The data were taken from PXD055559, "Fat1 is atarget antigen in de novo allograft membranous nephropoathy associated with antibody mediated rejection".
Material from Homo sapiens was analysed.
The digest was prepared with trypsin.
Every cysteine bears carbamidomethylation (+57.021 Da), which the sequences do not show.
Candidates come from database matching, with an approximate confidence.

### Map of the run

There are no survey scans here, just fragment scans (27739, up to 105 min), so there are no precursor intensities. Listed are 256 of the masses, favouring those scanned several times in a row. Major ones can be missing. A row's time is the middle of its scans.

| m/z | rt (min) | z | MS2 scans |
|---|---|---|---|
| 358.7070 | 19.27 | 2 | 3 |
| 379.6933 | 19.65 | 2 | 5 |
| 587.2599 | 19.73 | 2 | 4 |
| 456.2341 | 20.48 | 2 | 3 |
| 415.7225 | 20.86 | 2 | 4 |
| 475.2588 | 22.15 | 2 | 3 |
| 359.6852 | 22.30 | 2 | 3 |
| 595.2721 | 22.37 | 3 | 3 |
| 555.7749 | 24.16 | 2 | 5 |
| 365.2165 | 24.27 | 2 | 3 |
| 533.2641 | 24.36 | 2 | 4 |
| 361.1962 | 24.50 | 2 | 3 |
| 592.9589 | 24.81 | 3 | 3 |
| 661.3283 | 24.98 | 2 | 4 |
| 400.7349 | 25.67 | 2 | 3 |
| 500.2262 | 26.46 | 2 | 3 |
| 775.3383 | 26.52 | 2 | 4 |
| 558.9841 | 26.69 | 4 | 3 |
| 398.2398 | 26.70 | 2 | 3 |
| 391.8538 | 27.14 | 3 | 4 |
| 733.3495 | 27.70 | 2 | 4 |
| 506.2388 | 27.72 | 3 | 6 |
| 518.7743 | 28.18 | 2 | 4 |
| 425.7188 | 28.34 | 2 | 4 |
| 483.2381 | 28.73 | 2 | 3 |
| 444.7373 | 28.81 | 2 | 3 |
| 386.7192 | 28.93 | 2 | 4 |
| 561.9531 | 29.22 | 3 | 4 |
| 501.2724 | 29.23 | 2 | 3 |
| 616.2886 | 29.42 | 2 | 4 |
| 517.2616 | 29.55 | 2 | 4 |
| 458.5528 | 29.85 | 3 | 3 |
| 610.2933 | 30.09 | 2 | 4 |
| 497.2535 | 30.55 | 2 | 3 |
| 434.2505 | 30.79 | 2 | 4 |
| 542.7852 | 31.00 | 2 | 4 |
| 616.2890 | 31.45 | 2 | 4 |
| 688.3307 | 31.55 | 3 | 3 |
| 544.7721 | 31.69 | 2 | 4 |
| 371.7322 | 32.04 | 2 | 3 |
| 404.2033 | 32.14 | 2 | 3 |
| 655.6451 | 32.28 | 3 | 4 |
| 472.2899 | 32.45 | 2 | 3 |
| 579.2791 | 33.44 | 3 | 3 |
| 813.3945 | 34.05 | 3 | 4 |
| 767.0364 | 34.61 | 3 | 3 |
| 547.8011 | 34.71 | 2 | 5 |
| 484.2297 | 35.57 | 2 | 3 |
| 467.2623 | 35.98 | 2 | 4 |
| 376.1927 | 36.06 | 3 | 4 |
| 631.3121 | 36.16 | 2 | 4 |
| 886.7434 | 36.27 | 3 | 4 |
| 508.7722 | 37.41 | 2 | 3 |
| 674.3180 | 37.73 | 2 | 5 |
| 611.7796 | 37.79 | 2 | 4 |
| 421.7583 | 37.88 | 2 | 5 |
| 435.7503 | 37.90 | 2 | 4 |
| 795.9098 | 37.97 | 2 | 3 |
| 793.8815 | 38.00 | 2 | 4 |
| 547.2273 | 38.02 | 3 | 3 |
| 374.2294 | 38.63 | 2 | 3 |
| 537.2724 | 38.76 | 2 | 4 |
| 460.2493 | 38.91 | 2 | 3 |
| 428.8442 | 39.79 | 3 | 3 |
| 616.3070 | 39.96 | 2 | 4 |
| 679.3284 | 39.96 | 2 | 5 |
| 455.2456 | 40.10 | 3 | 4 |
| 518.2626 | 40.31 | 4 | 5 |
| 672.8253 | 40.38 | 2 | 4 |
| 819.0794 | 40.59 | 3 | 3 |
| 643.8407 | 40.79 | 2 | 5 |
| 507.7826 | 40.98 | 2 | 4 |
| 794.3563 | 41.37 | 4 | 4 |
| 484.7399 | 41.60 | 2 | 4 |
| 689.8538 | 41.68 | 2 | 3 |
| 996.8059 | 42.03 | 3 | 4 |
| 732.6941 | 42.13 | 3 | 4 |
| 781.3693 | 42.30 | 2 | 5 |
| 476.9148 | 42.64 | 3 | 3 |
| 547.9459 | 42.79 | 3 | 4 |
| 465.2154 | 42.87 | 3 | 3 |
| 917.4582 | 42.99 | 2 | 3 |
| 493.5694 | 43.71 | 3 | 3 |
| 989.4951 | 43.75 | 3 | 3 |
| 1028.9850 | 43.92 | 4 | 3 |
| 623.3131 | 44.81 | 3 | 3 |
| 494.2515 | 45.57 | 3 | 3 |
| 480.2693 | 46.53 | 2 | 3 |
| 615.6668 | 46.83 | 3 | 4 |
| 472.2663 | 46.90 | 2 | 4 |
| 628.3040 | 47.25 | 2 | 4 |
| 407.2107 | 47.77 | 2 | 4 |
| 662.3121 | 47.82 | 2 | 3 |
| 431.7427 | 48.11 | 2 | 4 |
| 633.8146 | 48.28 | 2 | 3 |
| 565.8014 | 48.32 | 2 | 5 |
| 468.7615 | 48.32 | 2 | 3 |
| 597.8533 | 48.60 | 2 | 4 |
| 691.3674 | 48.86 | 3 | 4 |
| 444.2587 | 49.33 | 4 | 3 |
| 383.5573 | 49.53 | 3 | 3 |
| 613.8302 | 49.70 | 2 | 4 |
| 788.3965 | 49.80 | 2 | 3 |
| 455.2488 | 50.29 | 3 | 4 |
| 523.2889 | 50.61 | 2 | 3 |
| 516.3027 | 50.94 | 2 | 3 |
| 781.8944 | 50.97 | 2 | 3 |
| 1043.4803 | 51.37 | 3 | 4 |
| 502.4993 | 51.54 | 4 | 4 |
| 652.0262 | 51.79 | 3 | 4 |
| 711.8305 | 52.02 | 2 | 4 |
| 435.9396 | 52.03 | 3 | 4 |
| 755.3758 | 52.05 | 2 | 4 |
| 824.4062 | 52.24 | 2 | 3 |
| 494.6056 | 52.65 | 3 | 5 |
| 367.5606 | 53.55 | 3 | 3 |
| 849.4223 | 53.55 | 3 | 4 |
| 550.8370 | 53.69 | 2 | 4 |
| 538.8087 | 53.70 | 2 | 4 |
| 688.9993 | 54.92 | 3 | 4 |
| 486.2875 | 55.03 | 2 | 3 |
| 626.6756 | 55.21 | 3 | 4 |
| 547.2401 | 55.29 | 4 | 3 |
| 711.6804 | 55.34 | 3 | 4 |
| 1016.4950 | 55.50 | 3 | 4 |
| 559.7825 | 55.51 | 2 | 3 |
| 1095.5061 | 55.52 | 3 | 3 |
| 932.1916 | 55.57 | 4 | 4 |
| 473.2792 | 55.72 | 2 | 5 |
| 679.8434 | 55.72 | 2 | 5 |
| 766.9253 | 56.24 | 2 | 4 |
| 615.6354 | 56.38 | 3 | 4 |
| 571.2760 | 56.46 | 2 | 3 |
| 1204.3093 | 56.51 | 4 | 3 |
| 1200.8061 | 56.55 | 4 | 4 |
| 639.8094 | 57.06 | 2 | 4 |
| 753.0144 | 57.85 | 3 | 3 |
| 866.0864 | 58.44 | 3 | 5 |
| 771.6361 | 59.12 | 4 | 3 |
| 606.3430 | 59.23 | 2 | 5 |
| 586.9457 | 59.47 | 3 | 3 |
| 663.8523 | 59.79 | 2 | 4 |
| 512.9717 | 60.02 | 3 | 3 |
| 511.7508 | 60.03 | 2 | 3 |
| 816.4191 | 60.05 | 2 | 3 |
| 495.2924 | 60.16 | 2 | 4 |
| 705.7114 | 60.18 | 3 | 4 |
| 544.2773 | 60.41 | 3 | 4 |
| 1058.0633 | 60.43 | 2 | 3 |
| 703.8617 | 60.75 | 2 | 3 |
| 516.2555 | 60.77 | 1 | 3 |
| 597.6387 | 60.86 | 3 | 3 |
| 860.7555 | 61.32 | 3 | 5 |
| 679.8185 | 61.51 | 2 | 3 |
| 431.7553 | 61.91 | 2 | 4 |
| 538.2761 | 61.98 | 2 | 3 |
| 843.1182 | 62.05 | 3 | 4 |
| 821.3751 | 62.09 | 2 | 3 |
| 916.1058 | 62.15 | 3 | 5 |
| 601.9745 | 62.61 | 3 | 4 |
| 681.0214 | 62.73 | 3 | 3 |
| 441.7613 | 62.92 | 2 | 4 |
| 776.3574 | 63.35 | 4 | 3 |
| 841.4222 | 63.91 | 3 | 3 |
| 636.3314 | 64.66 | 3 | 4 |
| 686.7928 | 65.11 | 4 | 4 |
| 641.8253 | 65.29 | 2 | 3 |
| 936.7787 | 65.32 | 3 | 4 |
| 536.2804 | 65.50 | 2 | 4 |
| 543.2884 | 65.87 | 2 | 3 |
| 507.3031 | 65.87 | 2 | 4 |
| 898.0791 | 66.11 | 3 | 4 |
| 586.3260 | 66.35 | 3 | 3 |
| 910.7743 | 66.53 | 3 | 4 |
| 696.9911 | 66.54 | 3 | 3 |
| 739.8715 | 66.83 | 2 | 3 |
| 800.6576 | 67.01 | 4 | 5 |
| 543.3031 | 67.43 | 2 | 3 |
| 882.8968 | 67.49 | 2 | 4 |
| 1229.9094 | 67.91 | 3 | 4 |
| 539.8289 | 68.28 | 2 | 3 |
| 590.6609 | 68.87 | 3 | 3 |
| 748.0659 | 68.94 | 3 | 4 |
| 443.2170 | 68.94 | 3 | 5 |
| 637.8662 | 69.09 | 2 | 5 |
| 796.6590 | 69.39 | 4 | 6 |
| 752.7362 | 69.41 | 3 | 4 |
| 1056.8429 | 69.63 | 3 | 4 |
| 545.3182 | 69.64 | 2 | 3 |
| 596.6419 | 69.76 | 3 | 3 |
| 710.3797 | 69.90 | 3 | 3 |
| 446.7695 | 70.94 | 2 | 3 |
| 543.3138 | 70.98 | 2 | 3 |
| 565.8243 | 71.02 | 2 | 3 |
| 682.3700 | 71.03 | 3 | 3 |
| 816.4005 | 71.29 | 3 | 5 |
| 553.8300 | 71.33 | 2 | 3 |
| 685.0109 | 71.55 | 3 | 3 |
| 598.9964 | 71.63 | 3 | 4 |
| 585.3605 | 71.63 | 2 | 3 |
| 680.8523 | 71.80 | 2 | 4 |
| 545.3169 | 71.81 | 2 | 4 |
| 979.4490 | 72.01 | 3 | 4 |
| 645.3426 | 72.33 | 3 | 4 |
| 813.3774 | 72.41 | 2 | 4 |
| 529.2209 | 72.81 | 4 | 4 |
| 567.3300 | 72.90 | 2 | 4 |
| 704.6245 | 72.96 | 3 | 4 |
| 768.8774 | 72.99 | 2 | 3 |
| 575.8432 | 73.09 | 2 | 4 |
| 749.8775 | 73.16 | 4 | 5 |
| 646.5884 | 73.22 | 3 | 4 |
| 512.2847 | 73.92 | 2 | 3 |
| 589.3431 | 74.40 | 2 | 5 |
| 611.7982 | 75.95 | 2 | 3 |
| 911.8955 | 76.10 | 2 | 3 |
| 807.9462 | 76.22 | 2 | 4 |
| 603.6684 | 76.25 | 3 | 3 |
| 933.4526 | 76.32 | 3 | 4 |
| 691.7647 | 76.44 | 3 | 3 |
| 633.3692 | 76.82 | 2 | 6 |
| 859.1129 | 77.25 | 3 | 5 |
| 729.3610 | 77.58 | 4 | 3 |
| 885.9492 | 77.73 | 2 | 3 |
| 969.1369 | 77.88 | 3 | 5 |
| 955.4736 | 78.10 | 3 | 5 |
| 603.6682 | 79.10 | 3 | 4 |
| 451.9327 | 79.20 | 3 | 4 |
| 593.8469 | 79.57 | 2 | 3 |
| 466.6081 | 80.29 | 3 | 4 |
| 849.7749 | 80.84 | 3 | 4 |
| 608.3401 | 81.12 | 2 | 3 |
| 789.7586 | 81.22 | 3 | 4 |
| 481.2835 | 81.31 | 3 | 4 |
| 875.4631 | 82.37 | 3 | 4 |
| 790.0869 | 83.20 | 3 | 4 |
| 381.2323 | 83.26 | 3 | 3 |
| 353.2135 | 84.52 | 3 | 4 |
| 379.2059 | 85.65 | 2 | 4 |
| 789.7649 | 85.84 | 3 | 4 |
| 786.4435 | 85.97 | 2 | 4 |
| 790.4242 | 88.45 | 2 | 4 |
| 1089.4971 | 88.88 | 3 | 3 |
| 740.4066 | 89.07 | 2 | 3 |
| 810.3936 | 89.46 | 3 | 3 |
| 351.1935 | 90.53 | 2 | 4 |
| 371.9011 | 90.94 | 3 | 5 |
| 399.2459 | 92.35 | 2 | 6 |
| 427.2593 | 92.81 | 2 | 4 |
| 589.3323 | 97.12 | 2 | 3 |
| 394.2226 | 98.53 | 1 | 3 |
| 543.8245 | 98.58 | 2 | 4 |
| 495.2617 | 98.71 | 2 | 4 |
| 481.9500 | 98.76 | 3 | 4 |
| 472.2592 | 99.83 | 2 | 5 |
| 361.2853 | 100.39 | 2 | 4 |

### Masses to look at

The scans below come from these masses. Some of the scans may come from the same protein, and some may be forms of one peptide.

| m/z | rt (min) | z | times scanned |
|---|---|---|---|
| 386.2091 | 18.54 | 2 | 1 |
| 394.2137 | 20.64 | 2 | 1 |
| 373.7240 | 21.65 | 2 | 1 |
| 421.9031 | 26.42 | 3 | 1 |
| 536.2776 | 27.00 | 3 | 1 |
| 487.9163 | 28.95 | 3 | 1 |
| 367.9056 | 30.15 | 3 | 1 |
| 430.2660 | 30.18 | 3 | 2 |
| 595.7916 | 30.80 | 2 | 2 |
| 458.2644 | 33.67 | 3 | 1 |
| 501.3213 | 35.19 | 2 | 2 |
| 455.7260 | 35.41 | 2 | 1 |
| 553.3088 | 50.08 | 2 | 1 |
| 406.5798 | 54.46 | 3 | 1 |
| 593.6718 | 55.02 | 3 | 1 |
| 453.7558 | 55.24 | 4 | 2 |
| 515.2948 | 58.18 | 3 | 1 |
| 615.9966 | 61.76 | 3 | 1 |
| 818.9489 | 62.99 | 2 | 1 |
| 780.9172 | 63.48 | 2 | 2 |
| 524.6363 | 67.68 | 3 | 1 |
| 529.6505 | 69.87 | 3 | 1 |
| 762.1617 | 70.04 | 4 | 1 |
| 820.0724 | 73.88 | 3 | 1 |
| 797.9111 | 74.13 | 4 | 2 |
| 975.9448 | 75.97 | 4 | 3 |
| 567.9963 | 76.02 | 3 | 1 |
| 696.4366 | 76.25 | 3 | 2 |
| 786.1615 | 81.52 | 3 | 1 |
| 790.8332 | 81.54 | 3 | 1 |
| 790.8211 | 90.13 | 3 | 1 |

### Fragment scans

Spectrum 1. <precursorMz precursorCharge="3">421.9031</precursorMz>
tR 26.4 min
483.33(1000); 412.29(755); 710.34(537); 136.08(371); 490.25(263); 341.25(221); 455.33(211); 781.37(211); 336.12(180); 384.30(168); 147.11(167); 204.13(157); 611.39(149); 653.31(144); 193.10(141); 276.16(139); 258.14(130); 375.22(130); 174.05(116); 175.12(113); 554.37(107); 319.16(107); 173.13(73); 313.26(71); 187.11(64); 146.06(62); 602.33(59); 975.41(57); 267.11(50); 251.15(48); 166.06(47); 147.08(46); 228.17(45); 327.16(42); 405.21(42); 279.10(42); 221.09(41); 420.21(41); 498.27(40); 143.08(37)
Peaks accounted for: 136.08 immonium Y, 143.08 AA internal, 147.11 y1, 193.10 GY-28 internal, 221.09 GY internal, 228.17 b2, 258.14 y2-18, 276.16 y2, 279.10 YD internal, 313.26 a3, 327.16 y5^2, 336.12 GYD internal, 341.25 b3, 375.22 y3, 384.30 a4, 412.29 b4, 455.33 a5, 483.33 b5, 490.25 y4, 554.37 b6, 611.39 b7, 653.31 y5, 710.34 y6, 781.37 y7
Candidate sequences:
1. K(me2)ALAAAGYDVEK, probable, 85%
Source protein: Histone H1.4 (H1-4, P10412) (or a close relative)

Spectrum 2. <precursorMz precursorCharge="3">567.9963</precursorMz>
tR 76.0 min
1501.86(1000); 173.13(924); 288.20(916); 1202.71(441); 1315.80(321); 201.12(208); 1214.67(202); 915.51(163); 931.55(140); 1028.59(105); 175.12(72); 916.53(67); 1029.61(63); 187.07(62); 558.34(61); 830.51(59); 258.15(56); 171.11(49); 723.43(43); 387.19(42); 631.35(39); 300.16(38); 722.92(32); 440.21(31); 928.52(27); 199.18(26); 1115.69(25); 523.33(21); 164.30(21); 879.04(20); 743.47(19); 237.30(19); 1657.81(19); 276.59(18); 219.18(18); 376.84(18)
Peaks accounted for: nothing assigned
Candidate sequences: unknown

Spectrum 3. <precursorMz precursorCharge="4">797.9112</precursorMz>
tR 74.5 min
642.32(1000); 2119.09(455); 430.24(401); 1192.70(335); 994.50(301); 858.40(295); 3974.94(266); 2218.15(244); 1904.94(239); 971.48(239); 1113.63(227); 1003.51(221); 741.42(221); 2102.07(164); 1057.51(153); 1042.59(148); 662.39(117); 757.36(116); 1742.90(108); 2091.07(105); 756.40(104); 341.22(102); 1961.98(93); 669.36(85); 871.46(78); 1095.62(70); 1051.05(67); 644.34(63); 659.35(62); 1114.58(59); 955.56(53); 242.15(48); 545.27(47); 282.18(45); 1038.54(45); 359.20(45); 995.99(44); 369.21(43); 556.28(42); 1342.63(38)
Peaks accounted for: 359.20 y3, 430.24 y4, 545.27 y5, 556.28 b5, 642.32 y6, 669.36 b6, 756.40 b7, 757.36 y7, 858.40 y8, 871.46 b16^2, 971.48 y9, 994.50 b18-18^2, 1003.51 b18^2, 1051.05 b19-18^2, 1057.51 b9, 1342.63 b12, 1904.94 b17, 1961.98 y18, 2102.07 b19-17, 2119.09 b19, 2218.15 b20
Candidate sequences:
1. NRPTSISWDGLDSGK(me)LYTLVLTDPDAPSR, favoured, 80%
Source protein: Phosphatidylethanolamine-binding protein 1 (PEBP1, P30086), if the peptide is right

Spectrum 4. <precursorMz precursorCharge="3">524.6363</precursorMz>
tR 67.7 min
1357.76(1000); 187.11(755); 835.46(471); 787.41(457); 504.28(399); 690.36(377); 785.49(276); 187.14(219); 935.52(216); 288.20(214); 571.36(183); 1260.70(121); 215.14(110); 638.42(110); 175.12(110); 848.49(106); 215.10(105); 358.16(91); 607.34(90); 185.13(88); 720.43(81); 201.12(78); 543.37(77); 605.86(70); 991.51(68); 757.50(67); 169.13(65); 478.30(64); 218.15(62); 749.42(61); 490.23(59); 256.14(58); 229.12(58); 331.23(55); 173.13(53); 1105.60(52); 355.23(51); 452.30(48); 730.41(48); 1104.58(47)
Peaks accounted for: 175.12 y1, 187.14 a2, 215.14 b2, 288.20 y2, 355.23 TPK(me2) internal, 504.28 y4, 571.36 PK(me2)IGF internal, 638.42 b6, 690.36 y5, 757.50 a7, 785.49 b7, 787.41 y6, 1104.58 y9, 1260.70 y10, 1357.76 y11
Candidate sequences:
1. LTPK(me2)IGFPWSEIR, probable, 90%
Source protein: Moesin (MSN, P26038) (or a close relative)

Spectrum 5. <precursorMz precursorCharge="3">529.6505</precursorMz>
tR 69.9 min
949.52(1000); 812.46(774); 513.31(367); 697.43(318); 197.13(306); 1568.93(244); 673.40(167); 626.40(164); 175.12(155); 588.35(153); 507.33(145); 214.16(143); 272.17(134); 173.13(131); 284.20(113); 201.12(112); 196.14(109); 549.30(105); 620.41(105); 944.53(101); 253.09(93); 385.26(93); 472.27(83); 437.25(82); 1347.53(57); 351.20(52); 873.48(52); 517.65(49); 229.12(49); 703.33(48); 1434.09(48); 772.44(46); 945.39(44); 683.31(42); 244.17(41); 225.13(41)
Peaks accounted for: 175.12 y1, 214.16 a2, 253.09 HD internal, 272.17 y2, 284.20 LGL internal, 385.26 y3, 472.27 b9-18^2, 507.33 b5-18, 513.31 y4, 588.35 y10^2, 620.41 b6-18, 626.40 y5, 673.40 y12^2, 697.43 y6, 812.46 y7, 873.48 b8-17, 944.53 b9-17, 949.52 y8
Candidate sequences:
1. QLGLLLHDAIQIPR, secure, 99%
Source protein: Utrophin (UTRN, P46939)

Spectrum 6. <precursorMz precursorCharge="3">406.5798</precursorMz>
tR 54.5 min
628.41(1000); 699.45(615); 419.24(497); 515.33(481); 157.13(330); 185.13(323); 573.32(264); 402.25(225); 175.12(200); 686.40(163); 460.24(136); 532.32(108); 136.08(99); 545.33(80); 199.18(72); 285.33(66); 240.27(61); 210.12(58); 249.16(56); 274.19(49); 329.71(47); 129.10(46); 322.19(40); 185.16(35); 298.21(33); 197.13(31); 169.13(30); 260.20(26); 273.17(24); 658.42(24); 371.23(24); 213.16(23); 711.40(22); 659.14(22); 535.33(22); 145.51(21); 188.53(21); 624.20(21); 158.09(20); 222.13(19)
Peaks accounted for: 158.09 y1-17, 175.12 y1, 210.12 y3^2, 322.19 y2, 371.23 K(me)DI internal, 419.24 y3, 460.24 b4, 532.32 y4, 545.33 a5, 573.32 b5, 658.42 a6, 686.40 b6
Candidate sequences:
1. TTK(me)DIILPFR, favoured, 75%
2. TTKD(me)IILPFR, outside chance, 10%
The site of the modification is ambiguous.
Source protein: AP-2 complex subunit mu (AP2M1, Q96CW1)

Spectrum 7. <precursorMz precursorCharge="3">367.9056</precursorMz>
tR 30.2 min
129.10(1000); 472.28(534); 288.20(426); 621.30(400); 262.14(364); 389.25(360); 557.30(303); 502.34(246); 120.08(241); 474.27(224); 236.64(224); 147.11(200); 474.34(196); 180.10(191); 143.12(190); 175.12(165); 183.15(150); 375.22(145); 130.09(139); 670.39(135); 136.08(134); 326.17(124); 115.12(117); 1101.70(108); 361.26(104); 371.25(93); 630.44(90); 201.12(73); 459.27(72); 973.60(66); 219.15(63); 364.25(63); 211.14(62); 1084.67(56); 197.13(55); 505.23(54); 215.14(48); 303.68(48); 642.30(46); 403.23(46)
Peaks accounted for: nothing assigned
Candidate sequences: unassigned

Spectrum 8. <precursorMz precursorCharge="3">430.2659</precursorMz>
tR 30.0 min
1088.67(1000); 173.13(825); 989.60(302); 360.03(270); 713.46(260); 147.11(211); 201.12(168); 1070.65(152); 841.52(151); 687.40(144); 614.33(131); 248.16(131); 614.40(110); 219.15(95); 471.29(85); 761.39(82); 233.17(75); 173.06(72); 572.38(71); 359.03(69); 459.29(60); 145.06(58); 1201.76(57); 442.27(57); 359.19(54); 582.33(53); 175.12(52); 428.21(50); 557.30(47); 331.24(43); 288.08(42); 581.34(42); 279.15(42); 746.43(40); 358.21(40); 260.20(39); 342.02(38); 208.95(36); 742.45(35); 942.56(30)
Peaks accounted for: 147.11 y1, 173.13 a2, 201.12 b2, 248.16 y2, 358.21 y3-18, 359.19 y3-17, 442.27 TLVQ internal, 989.60 y9, 1070.65 y10-18, 1088.67 y10, 1201.76 y11
Candidate sequences:
1. SLVSK(me2)GTLVQTK, favoured, 80%
Source protein: Histone H1.4 (H1-4, P10412) (or a close relative), if the peptide is right

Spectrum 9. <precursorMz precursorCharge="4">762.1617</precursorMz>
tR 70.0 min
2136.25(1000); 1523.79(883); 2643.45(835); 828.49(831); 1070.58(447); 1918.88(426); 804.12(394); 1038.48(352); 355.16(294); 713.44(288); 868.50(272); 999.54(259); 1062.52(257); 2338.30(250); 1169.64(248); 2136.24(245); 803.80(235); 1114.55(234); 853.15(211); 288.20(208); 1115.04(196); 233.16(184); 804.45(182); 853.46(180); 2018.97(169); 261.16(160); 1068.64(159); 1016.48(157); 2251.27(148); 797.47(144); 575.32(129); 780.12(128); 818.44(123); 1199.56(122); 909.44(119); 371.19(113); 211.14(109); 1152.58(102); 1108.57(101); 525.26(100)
Peaks accounted for: 288.20 y2, 780.12 y21^3, 803.80 y22^3, 804.12 y22^3 iso1, 828.49 y7, 1068.64 y19^2, 1169.64 y21^2, 2136.25 y19, 2251.27 y20, 2338.30 y21, 2643.45 y24
Candidate sequences:
1. TATESFASDPILYRPVAVALDTK(me2)GPEIR, outside chance, 35%
Source protein: Pyruvate kinase PKM (PKM, P14618), if the peptide is right

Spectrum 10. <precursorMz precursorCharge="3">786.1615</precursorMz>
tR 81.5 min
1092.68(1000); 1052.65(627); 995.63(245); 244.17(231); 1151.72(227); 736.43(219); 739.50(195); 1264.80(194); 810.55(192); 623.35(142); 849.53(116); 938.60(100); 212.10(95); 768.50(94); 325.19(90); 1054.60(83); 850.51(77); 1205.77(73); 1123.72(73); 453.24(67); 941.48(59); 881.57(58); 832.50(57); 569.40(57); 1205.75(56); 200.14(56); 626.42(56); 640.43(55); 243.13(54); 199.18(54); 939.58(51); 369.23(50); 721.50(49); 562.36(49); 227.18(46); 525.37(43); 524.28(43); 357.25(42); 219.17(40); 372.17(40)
Peaks accounted for: 199.18 a2, 200.14 GK(me) internal, 212.10 PN internal, 227.18 b2, 244.17 y2, 325.19 LPN internal, 357.25 y3, 453.24 PNIQ internal, 524.28 PNIQA internal, 525.37 b5, 569.40 y5, 623.35 PNIQAV internal, 626.42 b6, 640.43 y6, 721.50 b7-18, 739.50 b7, 768.50 y7, 810.55 b8, 850.51 b17-17^2, 881.57 y8, 938.60 b9, 995.63 b10, 1052.65 b11, 1092.68 y10, 1123.72 a12, 1151.72 b12, 1205.77 y11, 1264.80 b13
Candidate sequences:
1. LLGK(me)VTIAQGGVLPNIQAVLLPK, probable, 85%
Source protein: Histone H2A.J (H2AJ, Q9BTM1) (or a close relative)

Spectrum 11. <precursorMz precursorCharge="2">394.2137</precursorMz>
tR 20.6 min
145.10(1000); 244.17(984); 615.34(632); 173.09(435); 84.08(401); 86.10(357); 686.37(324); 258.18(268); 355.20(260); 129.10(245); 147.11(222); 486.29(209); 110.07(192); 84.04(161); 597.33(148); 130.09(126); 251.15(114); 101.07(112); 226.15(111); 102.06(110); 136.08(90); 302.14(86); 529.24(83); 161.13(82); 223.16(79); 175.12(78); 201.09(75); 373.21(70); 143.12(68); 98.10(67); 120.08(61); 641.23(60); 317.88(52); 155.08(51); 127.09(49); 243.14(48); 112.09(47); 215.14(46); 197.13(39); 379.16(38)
Peaks accounted for: 84.04 immonium E-18, 84.08 immonium K-17, 86.10 immonium L/I, 102.06 immonium E, 129.10 y1-18, 130.09 y1-17, 145.10 a2, 147.11 y1, 155.08 b2-18, 173.09 b2, 201.09 AE internal, 215.14 EI-28 internal, 226.15 y2-18, 243.14 EI internal, 244.17 y2, 302.14 b3, 355.20 y3-18, 373.21 y3, 486.29 y4, 597.33 y5-18, 615.34 y5, 686.37 y6
Candidate sequences:
1. TAEIEPK, secure, 99%
Source protein: Basal cell adhesion molecule (BCAM, P50895)

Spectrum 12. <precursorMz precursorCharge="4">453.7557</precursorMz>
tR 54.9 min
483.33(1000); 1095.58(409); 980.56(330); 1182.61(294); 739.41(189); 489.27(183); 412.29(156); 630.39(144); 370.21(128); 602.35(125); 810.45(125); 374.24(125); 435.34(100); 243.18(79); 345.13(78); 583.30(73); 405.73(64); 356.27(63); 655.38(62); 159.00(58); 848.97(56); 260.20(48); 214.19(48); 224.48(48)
Peaks accounted for: nothing assigned
Candidate sequences: no peptide assigned

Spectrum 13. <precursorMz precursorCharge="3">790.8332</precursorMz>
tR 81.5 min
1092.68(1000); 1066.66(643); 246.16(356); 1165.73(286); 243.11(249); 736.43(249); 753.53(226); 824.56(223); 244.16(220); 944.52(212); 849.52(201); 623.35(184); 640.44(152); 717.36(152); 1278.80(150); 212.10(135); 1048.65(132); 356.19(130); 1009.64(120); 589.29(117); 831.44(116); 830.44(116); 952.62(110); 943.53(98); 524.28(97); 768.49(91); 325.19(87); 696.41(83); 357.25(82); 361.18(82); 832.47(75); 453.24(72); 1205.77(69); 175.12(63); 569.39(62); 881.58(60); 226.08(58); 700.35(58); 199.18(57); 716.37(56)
Against scan 10, this peptide measures about 14.02 Da heavier. Recurring here: that scan's y2, y3, y7, y8, y10 and y11. Moved by the same mass: that scan's b6 to 640.44, b7 to 753.53, b8 to 824.56, b9 to 952.62, b10 to 1009.64.
Peaks accounted for: 199.18 a2, 212.10 PN internal, 243.11 QGG internal, 244.16 y2, 325.19 LPN internal, 356.19 NIQ internal, 357.25 y3, 453.24 PNIQ internal, 524.28 PNIQA internal, 640.44 b6, 753.53 b7, 768.49 y7, 824.56 b8, 881.58 y8, 952.62 b9, 1009.64 b10, 1048.65 b11-18, 1066.66 b11, 1092.68 y10, 1165.73 b12, 1205.77 y11, 1278.80 b13
Candidate sequences:
1. LLGK(me2)VTIAQGGVLPNIQAVLLPK, favoured, 80%
Source protein: Histone H2A.J (H2AJ, Q9BTM1) (or a close relative), if the peptide is right

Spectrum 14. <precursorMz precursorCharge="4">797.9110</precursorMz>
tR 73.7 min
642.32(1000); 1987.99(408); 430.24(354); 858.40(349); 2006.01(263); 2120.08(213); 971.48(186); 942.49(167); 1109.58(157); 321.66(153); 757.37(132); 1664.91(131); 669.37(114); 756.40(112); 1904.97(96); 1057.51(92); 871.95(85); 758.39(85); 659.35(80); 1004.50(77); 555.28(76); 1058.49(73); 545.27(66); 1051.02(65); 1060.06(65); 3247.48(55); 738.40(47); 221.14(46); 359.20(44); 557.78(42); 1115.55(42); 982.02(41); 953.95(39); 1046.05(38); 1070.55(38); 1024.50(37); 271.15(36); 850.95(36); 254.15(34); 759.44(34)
Peaks accounted for: nothing assigned
Candidate sequences: no confident match

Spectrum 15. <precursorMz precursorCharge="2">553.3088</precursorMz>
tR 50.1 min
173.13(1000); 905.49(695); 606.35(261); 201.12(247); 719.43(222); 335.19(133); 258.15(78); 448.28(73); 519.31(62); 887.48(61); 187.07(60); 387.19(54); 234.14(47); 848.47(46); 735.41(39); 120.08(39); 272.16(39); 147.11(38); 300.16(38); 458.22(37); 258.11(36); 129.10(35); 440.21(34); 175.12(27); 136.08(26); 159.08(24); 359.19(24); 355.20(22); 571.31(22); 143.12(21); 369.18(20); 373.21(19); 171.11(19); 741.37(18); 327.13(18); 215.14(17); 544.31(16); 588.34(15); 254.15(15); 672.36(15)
Peaks accounted for: 129.10 y1-18, 143.12 LG-28 internal, 147.11 y1, 159.08 SA internal, 171.11 LG internal, 173.13 a2, 187.07 GE internal, 201.12 b2, 215.14 LT internal, 234.14 y2, 254.15 ISA-18 internal, 258.15 b3, 272.16 ISA internal, 300.16 LGE internal, 335.19 y3, 359.19 a4, 369.18 b4-18, 373.21 SALT internal, 387.19 b4, 448.28 y4, 519.31 y5, 544.31 precursor-18^2, 588.34 y6-18, 606.35 y6, 719.43 y7, 848.47 y8, 887.48 y9-18, 905.49 y9
Candidate sequences:
1. SLGEISALTSK, secure, 99%
Source protein: Vinculin (VCL, P18206)

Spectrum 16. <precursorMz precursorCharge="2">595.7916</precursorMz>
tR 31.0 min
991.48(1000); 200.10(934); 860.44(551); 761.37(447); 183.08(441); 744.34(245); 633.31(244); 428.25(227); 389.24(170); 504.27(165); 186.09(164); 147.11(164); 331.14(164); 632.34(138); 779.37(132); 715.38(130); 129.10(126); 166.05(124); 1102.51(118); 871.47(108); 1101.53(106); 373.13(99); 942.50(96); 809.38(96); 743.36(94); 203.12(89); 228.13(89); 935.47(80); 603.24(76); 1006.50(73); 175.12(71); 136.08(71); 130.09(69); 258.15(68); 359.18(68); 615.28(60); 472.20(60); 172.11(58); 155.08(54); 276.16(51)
Peaks accounted for: 129.10 y1-18, 130.09 y1-17, 147.11 y1, 172.11 a2, 183.08 b2-17, 200.10 b2, 228.13 VQ internal, 258.15 y2-18, 276.16 y2, 331.14 b3, 359.18 QMV internal, 373.13 QED internal, 389.24 y3, 472.20 VQED internal, 504.27 y4, 633.31 y5, 743.36 y6-18, 744.34 y6-17, 761.37 y6, 860.44 y7, 991.48 y8, 1101.53 y9-18, 1102.51 y9-17
Candidate sequences:
1. AQMVQEDLEK, secure, 99%
Source protein: Moesin (MSN, P26038)

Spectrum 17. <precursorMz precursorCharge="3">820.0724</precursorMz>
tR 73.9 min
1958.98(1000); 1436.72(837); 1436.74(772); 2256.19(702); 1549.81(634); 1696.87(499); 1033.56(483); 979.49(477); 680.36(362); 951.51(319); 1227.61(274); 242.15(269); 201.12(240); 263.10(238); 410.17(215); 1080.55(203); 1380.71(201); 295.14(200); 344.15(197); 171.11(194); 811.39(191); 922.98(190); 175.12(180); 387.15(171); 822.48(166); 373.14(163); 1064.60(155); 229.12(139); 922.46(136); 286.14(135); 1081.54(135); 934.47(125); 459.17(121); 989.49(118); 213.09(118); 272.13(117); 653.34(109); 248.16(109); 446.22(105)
Peaks accounted for: nothing assigned
Candidate sequences: no reliable match

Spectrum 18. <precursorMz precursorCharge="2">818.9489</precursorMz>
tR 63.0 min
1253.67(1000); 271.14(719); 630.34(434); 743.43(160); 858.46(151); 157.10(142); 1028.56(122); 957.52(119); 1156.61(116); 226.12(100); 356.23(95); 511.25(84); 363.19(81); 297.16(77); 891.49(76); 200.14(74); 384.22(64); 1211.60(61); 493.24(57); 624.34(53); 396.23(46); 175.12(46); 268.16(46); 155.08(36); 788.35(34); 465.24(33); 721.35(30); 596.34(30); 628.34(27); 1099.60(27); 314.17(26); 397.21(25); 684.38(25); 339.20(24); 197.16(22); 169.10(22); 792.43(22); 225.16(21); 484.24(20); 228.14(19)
Peaks accounted for: 155.08 PG internal, 157.10 b2, 169.10 PA internal, 200.14 NL-28 internal, 226.12 PGA internal, 228.14 NL internal, 268.16 LPG internal, 271.14 b3, 297.16 PGAA internal, 339.20 LPGA internal, 356.23 a4, 363.19 y3, 384.22 b4, 396.23 PGAAV internal, 484.24 PAVSE internal, 511.25 PGAAVD internal, 630.34 y6, 743.43 y7, 858.46 y8, 957.52 y9, 1028.56 y10, 1099.60 y11, 1156.61 y12, 1253.67 y13
Candidate sequences:
1. GVNLPGAAVDLPAVSEK, secure, 99%
Source protein: Pyruvate kinase PKM (PKM, P14618)

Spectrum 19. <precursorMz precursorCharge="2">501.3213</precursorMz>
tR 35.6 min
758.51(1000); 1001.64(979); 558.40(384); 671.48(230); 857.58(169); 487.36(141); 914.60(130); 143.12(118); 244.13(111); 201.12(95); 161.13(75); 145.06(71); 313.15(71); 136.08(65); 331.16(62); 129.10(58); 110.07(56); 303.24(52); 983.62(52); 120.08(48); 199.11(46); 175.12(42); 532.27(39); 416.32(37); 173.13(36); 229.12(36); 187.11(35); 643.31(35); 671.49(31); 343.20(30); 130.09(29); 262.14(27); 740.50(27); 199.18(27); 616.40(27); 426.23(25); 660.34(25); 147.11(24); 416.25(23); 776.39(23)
Peaks accounted for: 129.10 y1-18, 130.09 y1-17, 145.06 b2, 147.11 y1, 173.13 SL-28 internal, 187.11 VS internal, 201.12 SL internal, 244.13 b3, 303.24 y2, 313.15 b4-18, 331.16 b4, 343.20 SLAA internal, 416.32 y3, 426.23 b5-18, 487.36 y4, 558.40 y5, 671.48 y6, 740.50 y7-18, 758.51 y7, 857.58 y8, 914.60 y9, 1001.64 precursor
Candidate sequences:
1. SGVSLAALK(me2)K, probable, 90%
Source protein: Histone H1.4 (H1-4, P10412) (or a close relative)

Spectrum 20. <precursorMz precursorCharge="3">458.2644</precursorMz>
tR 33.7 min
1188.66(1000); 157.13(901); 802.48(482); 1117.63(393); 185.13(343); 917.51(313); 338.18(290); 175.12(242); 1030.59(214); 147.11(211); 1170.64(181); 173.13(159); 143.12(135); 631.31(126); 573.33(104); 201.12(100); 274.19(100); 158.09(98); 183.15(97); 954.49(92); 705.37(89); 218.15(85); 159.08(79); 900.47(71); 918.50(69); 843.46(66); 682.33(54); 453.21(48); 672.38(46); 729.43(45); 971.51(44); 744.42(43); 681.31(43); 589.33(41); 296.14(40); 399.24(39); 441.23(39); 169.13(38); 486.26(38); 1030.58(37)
Peaks accounted for: 147.11 y1, 157.13 a2, 159.08 AS internal, 185.13 b2, 201.12 y2-17, 218.15 y2, 573.33 y5, 802.48 y7, 900.47 y8-17, 917.51 y8, 1030.59 y9, 1117.63 y10, 1170.64 y11-18, 1188.66 y11
Candidate sequences:
1. ALASIDSK(me)LNQAK, probable, 85%
Source protein: Vinculin (VCL, P18206)

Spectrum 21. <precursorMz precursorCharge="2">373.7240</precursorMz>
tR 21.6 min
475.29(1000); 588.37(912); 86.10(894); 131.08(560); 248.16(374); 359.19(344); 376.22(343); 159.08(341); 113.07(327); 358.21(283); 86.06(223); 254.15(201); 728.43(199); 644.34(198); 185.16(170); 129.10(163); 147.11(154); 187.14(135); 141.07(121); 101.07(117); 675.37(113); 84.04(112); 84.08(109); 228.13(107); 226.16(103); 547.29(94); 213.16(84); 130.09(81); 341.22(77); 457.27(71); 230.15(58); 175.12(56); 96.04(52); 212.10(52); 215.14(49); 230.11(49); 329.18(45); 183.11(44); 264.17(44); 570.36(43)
Peaks accounted for: 84.04 immonium Q-17, 84.08 immonium K-17, 86.10 immonium L/I, 101.07 immonium Q, 129.10 y1-18, 130.09 y1-17, 131.08 a2, 141.07 b2-18, 147.11 y1, 159.08 b2, 185.16 LV-28 internal, 187.14 TL-28 internal, 212.10 QT-18 internal, 213.16 LV internal, 215.14 TL internal, 228.13 VQ internal, 230.11 QT internal, 230.15 y2-18, 248.16 y2, 254.15 b3-18, 329.18 VQT internal, 358.21 y3-18, 359.19 y3-17, 376.22 y3, 457.27 y4-18, 475.29 y4, 570.36 y5-18, 588.37 y5
Candidate sequences:
1. GTLVQTK, secure, 98%
Source protein: Histone H1.4 (H1-4, P10412) (or a close relative)

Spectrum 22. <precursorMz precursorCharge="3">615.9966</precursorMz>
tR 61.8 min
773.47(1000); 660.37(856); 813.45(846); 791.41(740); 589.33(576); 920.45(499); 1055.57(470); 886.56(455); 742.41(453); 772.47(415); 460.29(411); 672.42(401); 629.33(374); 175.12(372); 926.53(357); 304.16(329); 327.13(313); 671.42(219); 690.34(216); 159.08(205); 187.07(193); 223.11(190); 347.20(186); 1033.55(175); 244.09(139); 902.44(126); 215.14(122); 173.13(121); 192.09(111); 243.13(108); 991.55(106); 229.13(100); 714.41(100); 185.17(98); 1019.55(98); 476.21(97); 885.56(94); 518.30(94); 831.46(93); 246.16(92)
Peaks accounted for: 175.12 y1, 215.14 LT internal, 229.13 y2-17, 243.13 LE internal, 246.16 y2, 347.20 y3, 460.29 y4, 589.33 y5, 629.33 b5, 660.37 y6, 714.41 a6, 742.41 b6, 791.41 y7, 813.45 b7, 902.44 y8-18, 920.45 y8, 926.53 b8, 1055.57 b9
Candidate sequences:
1. K(me)TQEQLALEMAELTAR, favoured, 70%
2. KTQE(me)QLALEMAELTAR, outside chance, 15%
The site of the modification is ambiguous.
Source protein: Moesin (MSN, P26038)

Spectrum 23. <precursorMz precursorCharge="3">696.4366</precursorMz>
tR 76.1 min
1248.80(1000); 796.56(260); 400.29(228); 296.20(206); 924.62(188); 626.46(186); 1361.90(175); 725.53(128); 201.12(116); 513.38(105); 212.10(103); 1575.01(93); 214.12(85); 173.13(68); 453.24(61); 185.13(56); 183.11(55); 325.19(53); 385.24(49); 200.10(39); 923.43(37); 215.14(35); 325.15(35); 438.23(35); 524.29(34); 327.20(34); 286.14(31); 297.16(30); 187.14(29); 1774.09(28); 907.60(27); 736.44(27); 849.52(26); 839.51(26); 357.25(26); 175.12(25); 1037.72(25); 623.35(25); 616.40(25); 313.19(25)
Peaks accounted for: 173.13 a2, 183.11 b2-18, 185.13 IA internal, 187.14 TI-28 internal, 200.10 AQ internal, 201.12 b2, 212.10 PN internal, 214.12 GGV internal, 215.14 TI internal, 296.20 b3-18, 313.19 IAQ internal, 325.19 LPN internal, 327.20 GGVL internal, 357.25 a4, 385.24 b4, 400.29 y3, 513.38 y4, 524.29 PNIQA internal, 616.40 y11-17^2, 623.35 PNIQAV internal, 626.46 y5, 725.53 y6, 796.56 y7, 839.51 b9, 907.60 y8-17, 924.62 y8, 1037.72 y9, 1248.80 y11, 1361.90 y12, 1575.01 y15, 1774.09 y17
Candidate sequences:
1. VTIAQGGVLPNIQAVLLPK(me2)K, favoured, 80%
2. VTIAQGGVLPNIQAVLLPKK(me2), outside chance, 5%
The site of the modification is ambiguous.
Source protein: Histone H2A.J (H2AJ, Q9BTM1) (or a close relative)

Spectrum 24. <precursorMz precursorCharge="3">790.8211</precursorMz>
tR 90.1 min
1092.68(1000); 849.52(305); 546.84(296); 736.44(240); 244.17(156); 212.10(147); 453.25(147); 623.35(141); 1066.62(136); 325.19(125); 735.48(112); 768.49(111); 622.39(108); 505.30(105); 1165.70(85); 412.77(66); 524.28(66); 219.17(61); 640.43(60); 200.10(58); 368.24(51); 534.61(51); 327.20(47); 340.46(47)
Peaks accounted for: 200.10 AQ internal, 212.10 PN internal, 244.17 y2, 325.19 LPN internal, 327.20 GGVL internal, 368.24 b7-18^2, 412.77 b8^2, 453.25 PNIQ internal, 505.30 b10^2, 524.28 PNIQA internal, 546.84 y10^2, 622.39 b6-18, 623.35 PNIQAV internal, 640.43 y6, 735.48 b7-18, 736.44 b15-18^2, 768.49 y7, 1066.62 b11, 1092.68 y10, 1165.70 b12
Candidate sequences:
1. (fo)-LLGKVTIAQGGVLPNIQAVLLPK, outside chance, 20%
2. LLGK(fo)VTIAQGGVLPNIQAVLLPK, outside chance, 15%
The site of the modification is ambiguous.
Source protein: Histone H2A.J (H2AJ, Q9BTM1) (or a close relative), if the peptide is right

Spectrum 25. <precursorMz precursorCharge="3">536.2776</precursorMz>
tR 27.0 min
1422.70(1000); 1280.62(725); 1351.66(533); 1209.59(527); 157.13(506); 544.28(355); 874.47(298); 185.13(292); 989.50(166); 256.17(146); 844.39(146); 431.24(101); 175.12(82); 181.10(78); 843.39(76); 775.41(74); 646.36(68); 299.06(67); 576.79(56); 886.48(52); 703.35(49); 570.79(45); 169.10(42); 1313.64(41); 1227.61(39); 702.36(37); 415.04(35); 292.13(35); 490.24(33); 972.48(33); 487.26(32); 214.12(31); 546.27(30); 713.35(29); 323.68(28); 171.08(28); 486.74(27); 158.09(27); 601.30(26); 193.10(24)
Peaks accounted for: 157.13 a2, 158.09 y1-17, 175.12 y1, 185.13 b2, 214.12 AAA internal, 256.17 b3, 292.13 AGY internal, 323.68 y5^2, 486.74 y8-17^2, 490.24 y4, 576.79 y9^2, 646.36 y5, 775.41 y6, 874.47 y7, 972.48 y8-17, 989.50 y8, 1209.59 y10, 1280.62 y11, 1351.66 y12, 1422.70 y13
Candidate sequences:
1. ALAAAGYDVEK(me2)NNSR, probable, 90%
Source protein: Histone H1.4 (H1-4, P10412) (or a close relative)

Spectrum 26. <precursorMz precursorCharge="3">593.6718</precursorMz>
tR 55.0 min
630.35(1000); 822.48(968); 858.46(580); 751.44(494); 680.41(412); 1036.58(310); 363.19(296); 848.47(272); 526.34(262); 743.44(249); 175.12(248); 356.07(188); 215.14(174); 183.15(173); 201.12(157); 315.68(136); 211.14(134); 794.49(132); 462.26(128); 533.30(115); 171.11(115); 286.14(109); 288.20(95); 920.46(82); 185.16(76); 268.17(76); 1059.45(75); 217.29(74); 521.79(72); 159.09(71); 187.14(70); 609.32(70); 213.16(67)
Compared with scan 18, this peptide measures about 142.11 Da heavier. Recurring here: scan 18's y3, y6, y7 and y8. Shifted by that mass: that scan's b4 to 526.34 (b5 here).
Peaks accounted for: 171.11 AV internal, 183.15 LP-28 internal, 211.14 LP internal, 268.17 LPG internal, 286.14 AVD internal, 315.68 y6^2, 363.19 y3, 462.26 y4, 526.34 b5, 533.30 y5, 630.35 y6, 680.41 b7, 743.44 y7, 751.44 b8, 794.49 a9, 822.48 b9, 858.46 y8, 1036.58 b11
Candidate sequences:
1. K(me)GVNLPGAAVDLPAVSEK, favoured, 80%
Source protein: Pyruvate kinase PKM (PKM, P14618), if the peptide is right

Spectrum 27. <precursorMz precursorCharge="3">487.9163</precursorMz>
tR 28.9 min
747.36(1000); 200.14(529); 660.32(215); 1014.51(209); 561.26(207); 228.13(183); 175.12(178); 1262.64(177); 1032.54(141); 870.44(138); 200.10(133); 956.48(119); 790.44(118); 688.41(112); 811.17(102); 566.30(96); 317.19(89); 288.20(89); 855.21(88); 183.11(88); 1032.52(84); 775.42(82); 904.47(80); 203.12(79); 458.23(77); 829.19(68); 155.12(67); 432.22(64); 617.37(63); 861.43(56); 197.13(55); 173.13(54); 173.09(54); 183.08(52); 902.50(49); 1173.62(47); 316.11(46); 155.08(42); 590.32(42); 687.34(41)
Compared with scan 16, the neutral mass is about 271.16 Da heavier. The peaks in common include that scan's b2. Moved by the same mass: scan 16's y5 to 904.47 (y7 here), y6 to 1032.54 (y8 here), y8 to 1262.64 (y10 here).
Peaks accounted for: 175.12 y1, 183.08 b2-17, 200.10 b2, 566.30 y9^2, 687.34 y11-17^2, 904.47 y7, 1032.54 y8, 1262.64 y10
Candidate sequences:
1. AQMVQEDLEK(me)TR, uncertain, 60%
2. AQMVQEDLE(me)KTR, outside chance, 15%
3. AQMVQED(me)LEKTR, outside chance, 10%
The site of the modification is ambiguous.
Source protein: Moesin (MSN, P26038)

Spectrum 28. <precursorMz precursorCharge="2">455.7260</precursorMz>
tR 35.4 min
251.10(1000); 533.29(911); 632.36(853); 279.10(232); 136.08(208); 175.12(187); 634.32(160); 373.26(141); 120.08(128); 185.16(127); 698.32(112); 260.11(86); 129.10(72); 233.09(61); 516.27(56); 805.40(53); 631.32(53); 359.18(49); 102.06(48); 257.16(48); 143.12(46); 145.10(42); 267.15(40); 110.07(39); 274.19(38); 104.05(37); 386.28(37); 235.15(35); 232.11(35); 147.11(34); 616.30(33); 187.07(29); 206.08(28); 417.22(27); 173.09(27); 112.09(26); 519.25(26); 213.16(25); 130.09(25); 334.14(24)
Peaks accounted for: 112.09 immonium R-17, 136.08 immonium Y, 175.12 y1, 232.11 VC-28 internal, 251.10 a2, 257.16 y2-17, 260.11 VC internal, 267.15 y4^2, 274.19 y2, 279.10 b2, 359.18 VCV internal, 373.26 y3, 533.29 y4, 632.36 y5
Candidate sequences:
1. DYVCVVR, secure, 99%
Source protein: Basal cell adhesion molecule (BCAM, P50895)

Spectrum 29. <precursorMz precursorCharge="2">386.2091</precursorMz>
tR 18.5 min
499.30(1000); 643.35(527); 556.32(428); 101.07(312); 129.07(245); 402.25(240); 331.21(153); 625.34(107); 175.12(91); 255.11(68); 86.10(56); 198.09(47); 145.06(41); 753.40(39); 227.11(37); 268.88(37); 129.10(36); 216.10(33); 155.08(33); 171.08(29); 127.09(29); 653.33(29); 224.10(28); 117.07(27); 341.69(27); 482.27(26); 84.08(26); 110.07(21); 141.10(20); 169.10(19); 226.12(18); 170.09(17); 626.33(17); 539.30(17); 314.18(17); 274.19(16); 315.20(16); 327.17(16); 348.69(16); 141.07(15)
Peaks accounted for: 101.07 a2, 117.07 SG-28 internal, 127.09 GP-28 internal, 129.07 b2, 141.10 PA-28 internal, 145.06 SG internal, 155.08 GP internal, 169.10 PA internal, 175.12 y1, 198.09 b3-18, 216.10 b3, 226.12 GPA internal, 255.11 b4-18, 274.19 y2, 314.18 y3-17, 331.21 y3, 348.69 y8-18^2, 402.25 y4, 482.27 y5-17, 499.30 y5, 539.30 y6-17, 556.32 y6, 625.34 y7-18, 626.33 y7-17, 643.35 y7
Candidate sequences:
1. GASGPAGVR, secure, 99%
Source protein: Collagen alpha-2(I) chain (COL1A2, P08123)

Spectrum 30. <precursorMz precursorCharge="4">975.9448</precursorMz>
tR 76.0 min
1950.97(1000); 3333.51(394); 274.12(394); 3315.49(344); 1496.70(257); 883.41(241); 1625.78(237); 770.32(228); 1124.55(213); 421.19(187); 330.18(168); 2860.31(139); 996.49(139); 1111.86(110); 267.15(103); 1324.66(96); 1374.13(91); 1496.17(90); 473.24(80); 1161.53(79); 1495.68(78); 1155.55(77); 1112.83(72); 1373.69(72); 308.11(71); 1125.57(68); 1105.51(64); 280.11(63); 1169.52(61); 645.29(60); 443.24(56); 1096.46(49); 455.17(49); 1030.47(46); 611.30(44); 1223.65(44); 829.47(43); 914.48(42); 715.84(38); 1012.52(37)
Peaks accounted for: 274.12 b2, 280.11 CF-28 internal, 308.11 CF internal, 421.19 b3, 455.17 CFF internal, 473.24 PFVE internal, 645.29 PFVEN(deam)G internal, 770.32 y6, 883.41 y7, 996.49 y8, 1030.47 y28^3, 1111.86 y30^3, 1124.55 y9, 1169.52 b31^3, 1324.66 y11, 1495.68 y27^2, 1496.70 y13, 1625.78 y14, 3315.49 y30-18, 3333.51 y30
Candidate sequences:
1. LCFFPFVEN(deam)GHSESSGQTHLEGDTVQIICNTGYR, favoured, 80%
2. LCFFPFVENGHSESSGQ(deam)THLEGDTVQIICNTGYR, outside chance, 5%
The site of the modification is ambiguous.
Source protein: Complement factor H-related protein 1 (CFHR1, Q03591) (or a close relative)

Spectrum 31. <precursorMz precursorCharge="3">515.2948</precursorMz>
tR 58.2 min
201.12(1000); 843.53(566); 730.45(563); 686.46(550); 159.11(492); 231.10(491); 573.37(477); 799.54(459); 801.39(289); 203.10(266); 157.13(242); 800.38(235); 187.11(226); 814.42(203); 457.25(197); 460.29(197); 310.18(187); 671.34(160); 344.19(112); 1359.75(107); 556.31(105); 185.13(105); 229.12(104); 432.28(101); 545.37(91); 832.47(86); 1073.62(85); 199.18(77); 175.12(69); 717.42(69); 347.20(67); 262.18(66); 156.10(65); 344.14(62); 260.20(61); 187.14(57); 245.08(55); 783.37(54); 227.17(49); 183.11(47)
Peaks accounted for: nothing assigned
Candidate sequences: unknown

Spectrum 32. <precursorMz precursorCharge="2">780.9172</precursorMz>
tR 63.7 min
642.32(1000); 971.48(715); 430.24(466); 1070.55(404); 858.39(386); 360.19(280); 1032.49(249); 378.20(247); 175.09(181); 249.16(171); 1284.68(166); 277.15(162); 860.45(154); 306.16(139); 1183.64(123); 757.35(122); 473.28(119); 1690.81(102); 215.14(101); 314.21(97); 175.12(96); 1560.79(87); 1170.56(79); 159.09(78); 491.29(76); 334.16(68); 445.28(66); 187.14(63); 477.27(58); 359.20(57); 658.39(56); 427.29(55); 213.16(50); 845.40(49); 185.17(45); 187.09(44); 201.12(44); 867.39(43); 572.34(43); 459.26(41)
Peaks accounted for: 175.12 y1, 185.17 LV-28 internal, 187.14 TL-28 internal, 213.16 LV internal, 215.14 TL internal, 249.16 a2, 277.15 b2, 314.21 TLV internal, 359.20 y3, 360.19 b3-18, 378.20 b3, 427.29 TLVL internal, 430.24 y4, 473.28 b4-18, 477.27 YTLV internal, 491.29 b4, 572.34 b5-18, 642.32 y6, 757.35 y7, 858.39 y8, 971.48 y9, 1070.55 y10, 1183.64 y11, 1284.68 y12
Candidate sequences:
1. LYTLVLTDPDAPSR, secure, 99%
Source protein: Phosphatidylethanolamine-binding protein 1 (PEBP1, P30086)

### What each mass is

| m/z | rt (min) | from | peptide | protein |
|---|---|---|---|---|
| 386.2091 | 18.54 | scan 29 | GASGPAGVR | COL1A2 |
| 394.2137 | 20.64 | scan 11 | TAEIEPK | BCAM |
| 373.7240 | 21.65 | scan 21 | GTLVQTK | H1-4 (or a close relative) |
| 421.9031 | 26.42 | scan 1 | K(me2)ALAAAGYDVEK | H1-4 (or a close relative) |
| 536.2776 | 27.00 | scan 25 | ALAAAGYDVEK(me2)NNSR | H1-4 (or a close relative) |
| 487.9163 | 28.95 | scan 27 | AQMVQEDLEK(me)TR (site uncertain) | MSN |
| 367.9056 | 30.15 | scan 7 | unassigned | - |
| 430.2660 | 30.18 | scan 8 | SLVSK(me2)GTLVQTK (uncertain) | H1-4 (or a close relative), if the peptide is right |
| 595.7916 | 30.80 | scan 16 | AQMVQEDLEK | MSN |
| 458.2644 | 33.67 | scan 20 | ALASIDSK(me)LNQAK | VCL |
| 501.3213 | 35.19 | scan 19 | SGVSLAALK(me2)K | H1-4 (or a close relative) |
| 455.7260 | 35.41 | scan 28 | DYVCVVR | BCAM |
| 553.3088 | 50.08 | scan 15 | SLGEISALTSK | VCL |
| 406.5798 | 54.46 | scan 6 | TTK(me)DIILPFR (site uncertain) | AP2M1 |
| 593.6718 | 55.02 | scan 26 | K(me)GVNLPGAAVDLPAVSEK (uncertain) | PKM, if the peptide is right |
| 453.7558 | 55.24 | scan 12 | unassigned | - |
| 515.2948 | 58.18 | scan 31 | unassigned | - |
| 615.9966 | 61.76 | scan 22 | K(me)TQEQLALEMAELTAR (site uncertain) | MSN |
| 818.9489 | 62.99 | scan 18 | GVNLPGAAVDLPAVSEK | PKM |
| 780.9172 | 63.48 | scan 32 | LYTLVLTDPDAPSR | PEBP1 |
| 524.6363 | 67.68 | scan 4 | LTPK(me2)IGFPWSEIR | MSN (or a close relative) |
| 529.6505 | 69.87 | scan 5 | QLGLLLHDAIQIPR | UTRN |
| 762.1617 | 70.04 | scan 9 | TATESFASDPILYRPVAVALDTK(me2)GPEIR (only a guess) | PKM, if the peptide is right |
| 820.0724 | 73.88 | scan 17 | unassigned | - |
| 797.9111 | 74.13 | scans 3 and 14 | NRPTSISWDGLDSGK(me)LYTLVLTDPDAPSR (uncertain) | PEBP1, if the peptide is right |
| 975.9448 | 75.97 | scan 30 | LCFFPFVEN(deam)GHSESSGQTHLEGDTVQIICNTGYR (site uncertain) | CFHR1 (or a close relative) |
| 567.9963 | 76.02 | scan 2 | unassigned | - |
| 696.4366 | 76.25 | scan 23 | VTIAQGGVLPNIQAVLLPK(me2)K (site uncertain) | H2AJ (or a close relative) |
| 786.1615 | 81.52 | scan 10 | LLGK(me)VTIAQGGVLPNIQAVLLPK | H2AJ (or a close relative) |
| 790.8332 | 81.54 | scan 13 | LLGK(me2)VTIAQGGVLPNIQAVLLPK (uncertain) | H2AJ (or a close relative), if the peptide is right |
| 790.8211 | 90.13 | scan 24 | (fo)-LLGKVTIAQGGVLPNIQAVLLPK (only a guess) | H2AJ (or a close relative), if the peptide is right |

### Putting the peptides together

- Scans 1, 19, 21 and 25: 4 peptides of Histone H1.4 (H1-4, P10412). These scans cover residues 55-79 and 91-97 of its 219 residues. Each could also come from a close relative. Scan 8 may belong here too.
- Scans 4, 16, 22 and 27: 4 peptides of Moesin (MSN, P26038). These scans cover residues 234-246, 412-427 and 449-460 of its 577 residues. 1 of the peptides could also come from a close relative.
- Scans 10 and 23: 2 peptides of Histone H2A.J (H2AJ, Q9BTM1). These scans cover residues 97-120 of its 129 residues. Each could also come from a close relative. Scans 13 and 24 may belong here too.
- Scans 11 and 28: 2 peptides of Basal cell adhesion molecule (BCAM, P50895). These scans cover residues 122-128 and 452-458 of its 628 residues.
- Scans 15 and 20: 2 peptides of Vinculin (VCL, P18206). These scans cover residues 269-281 and 434-444 of its 1134 residues.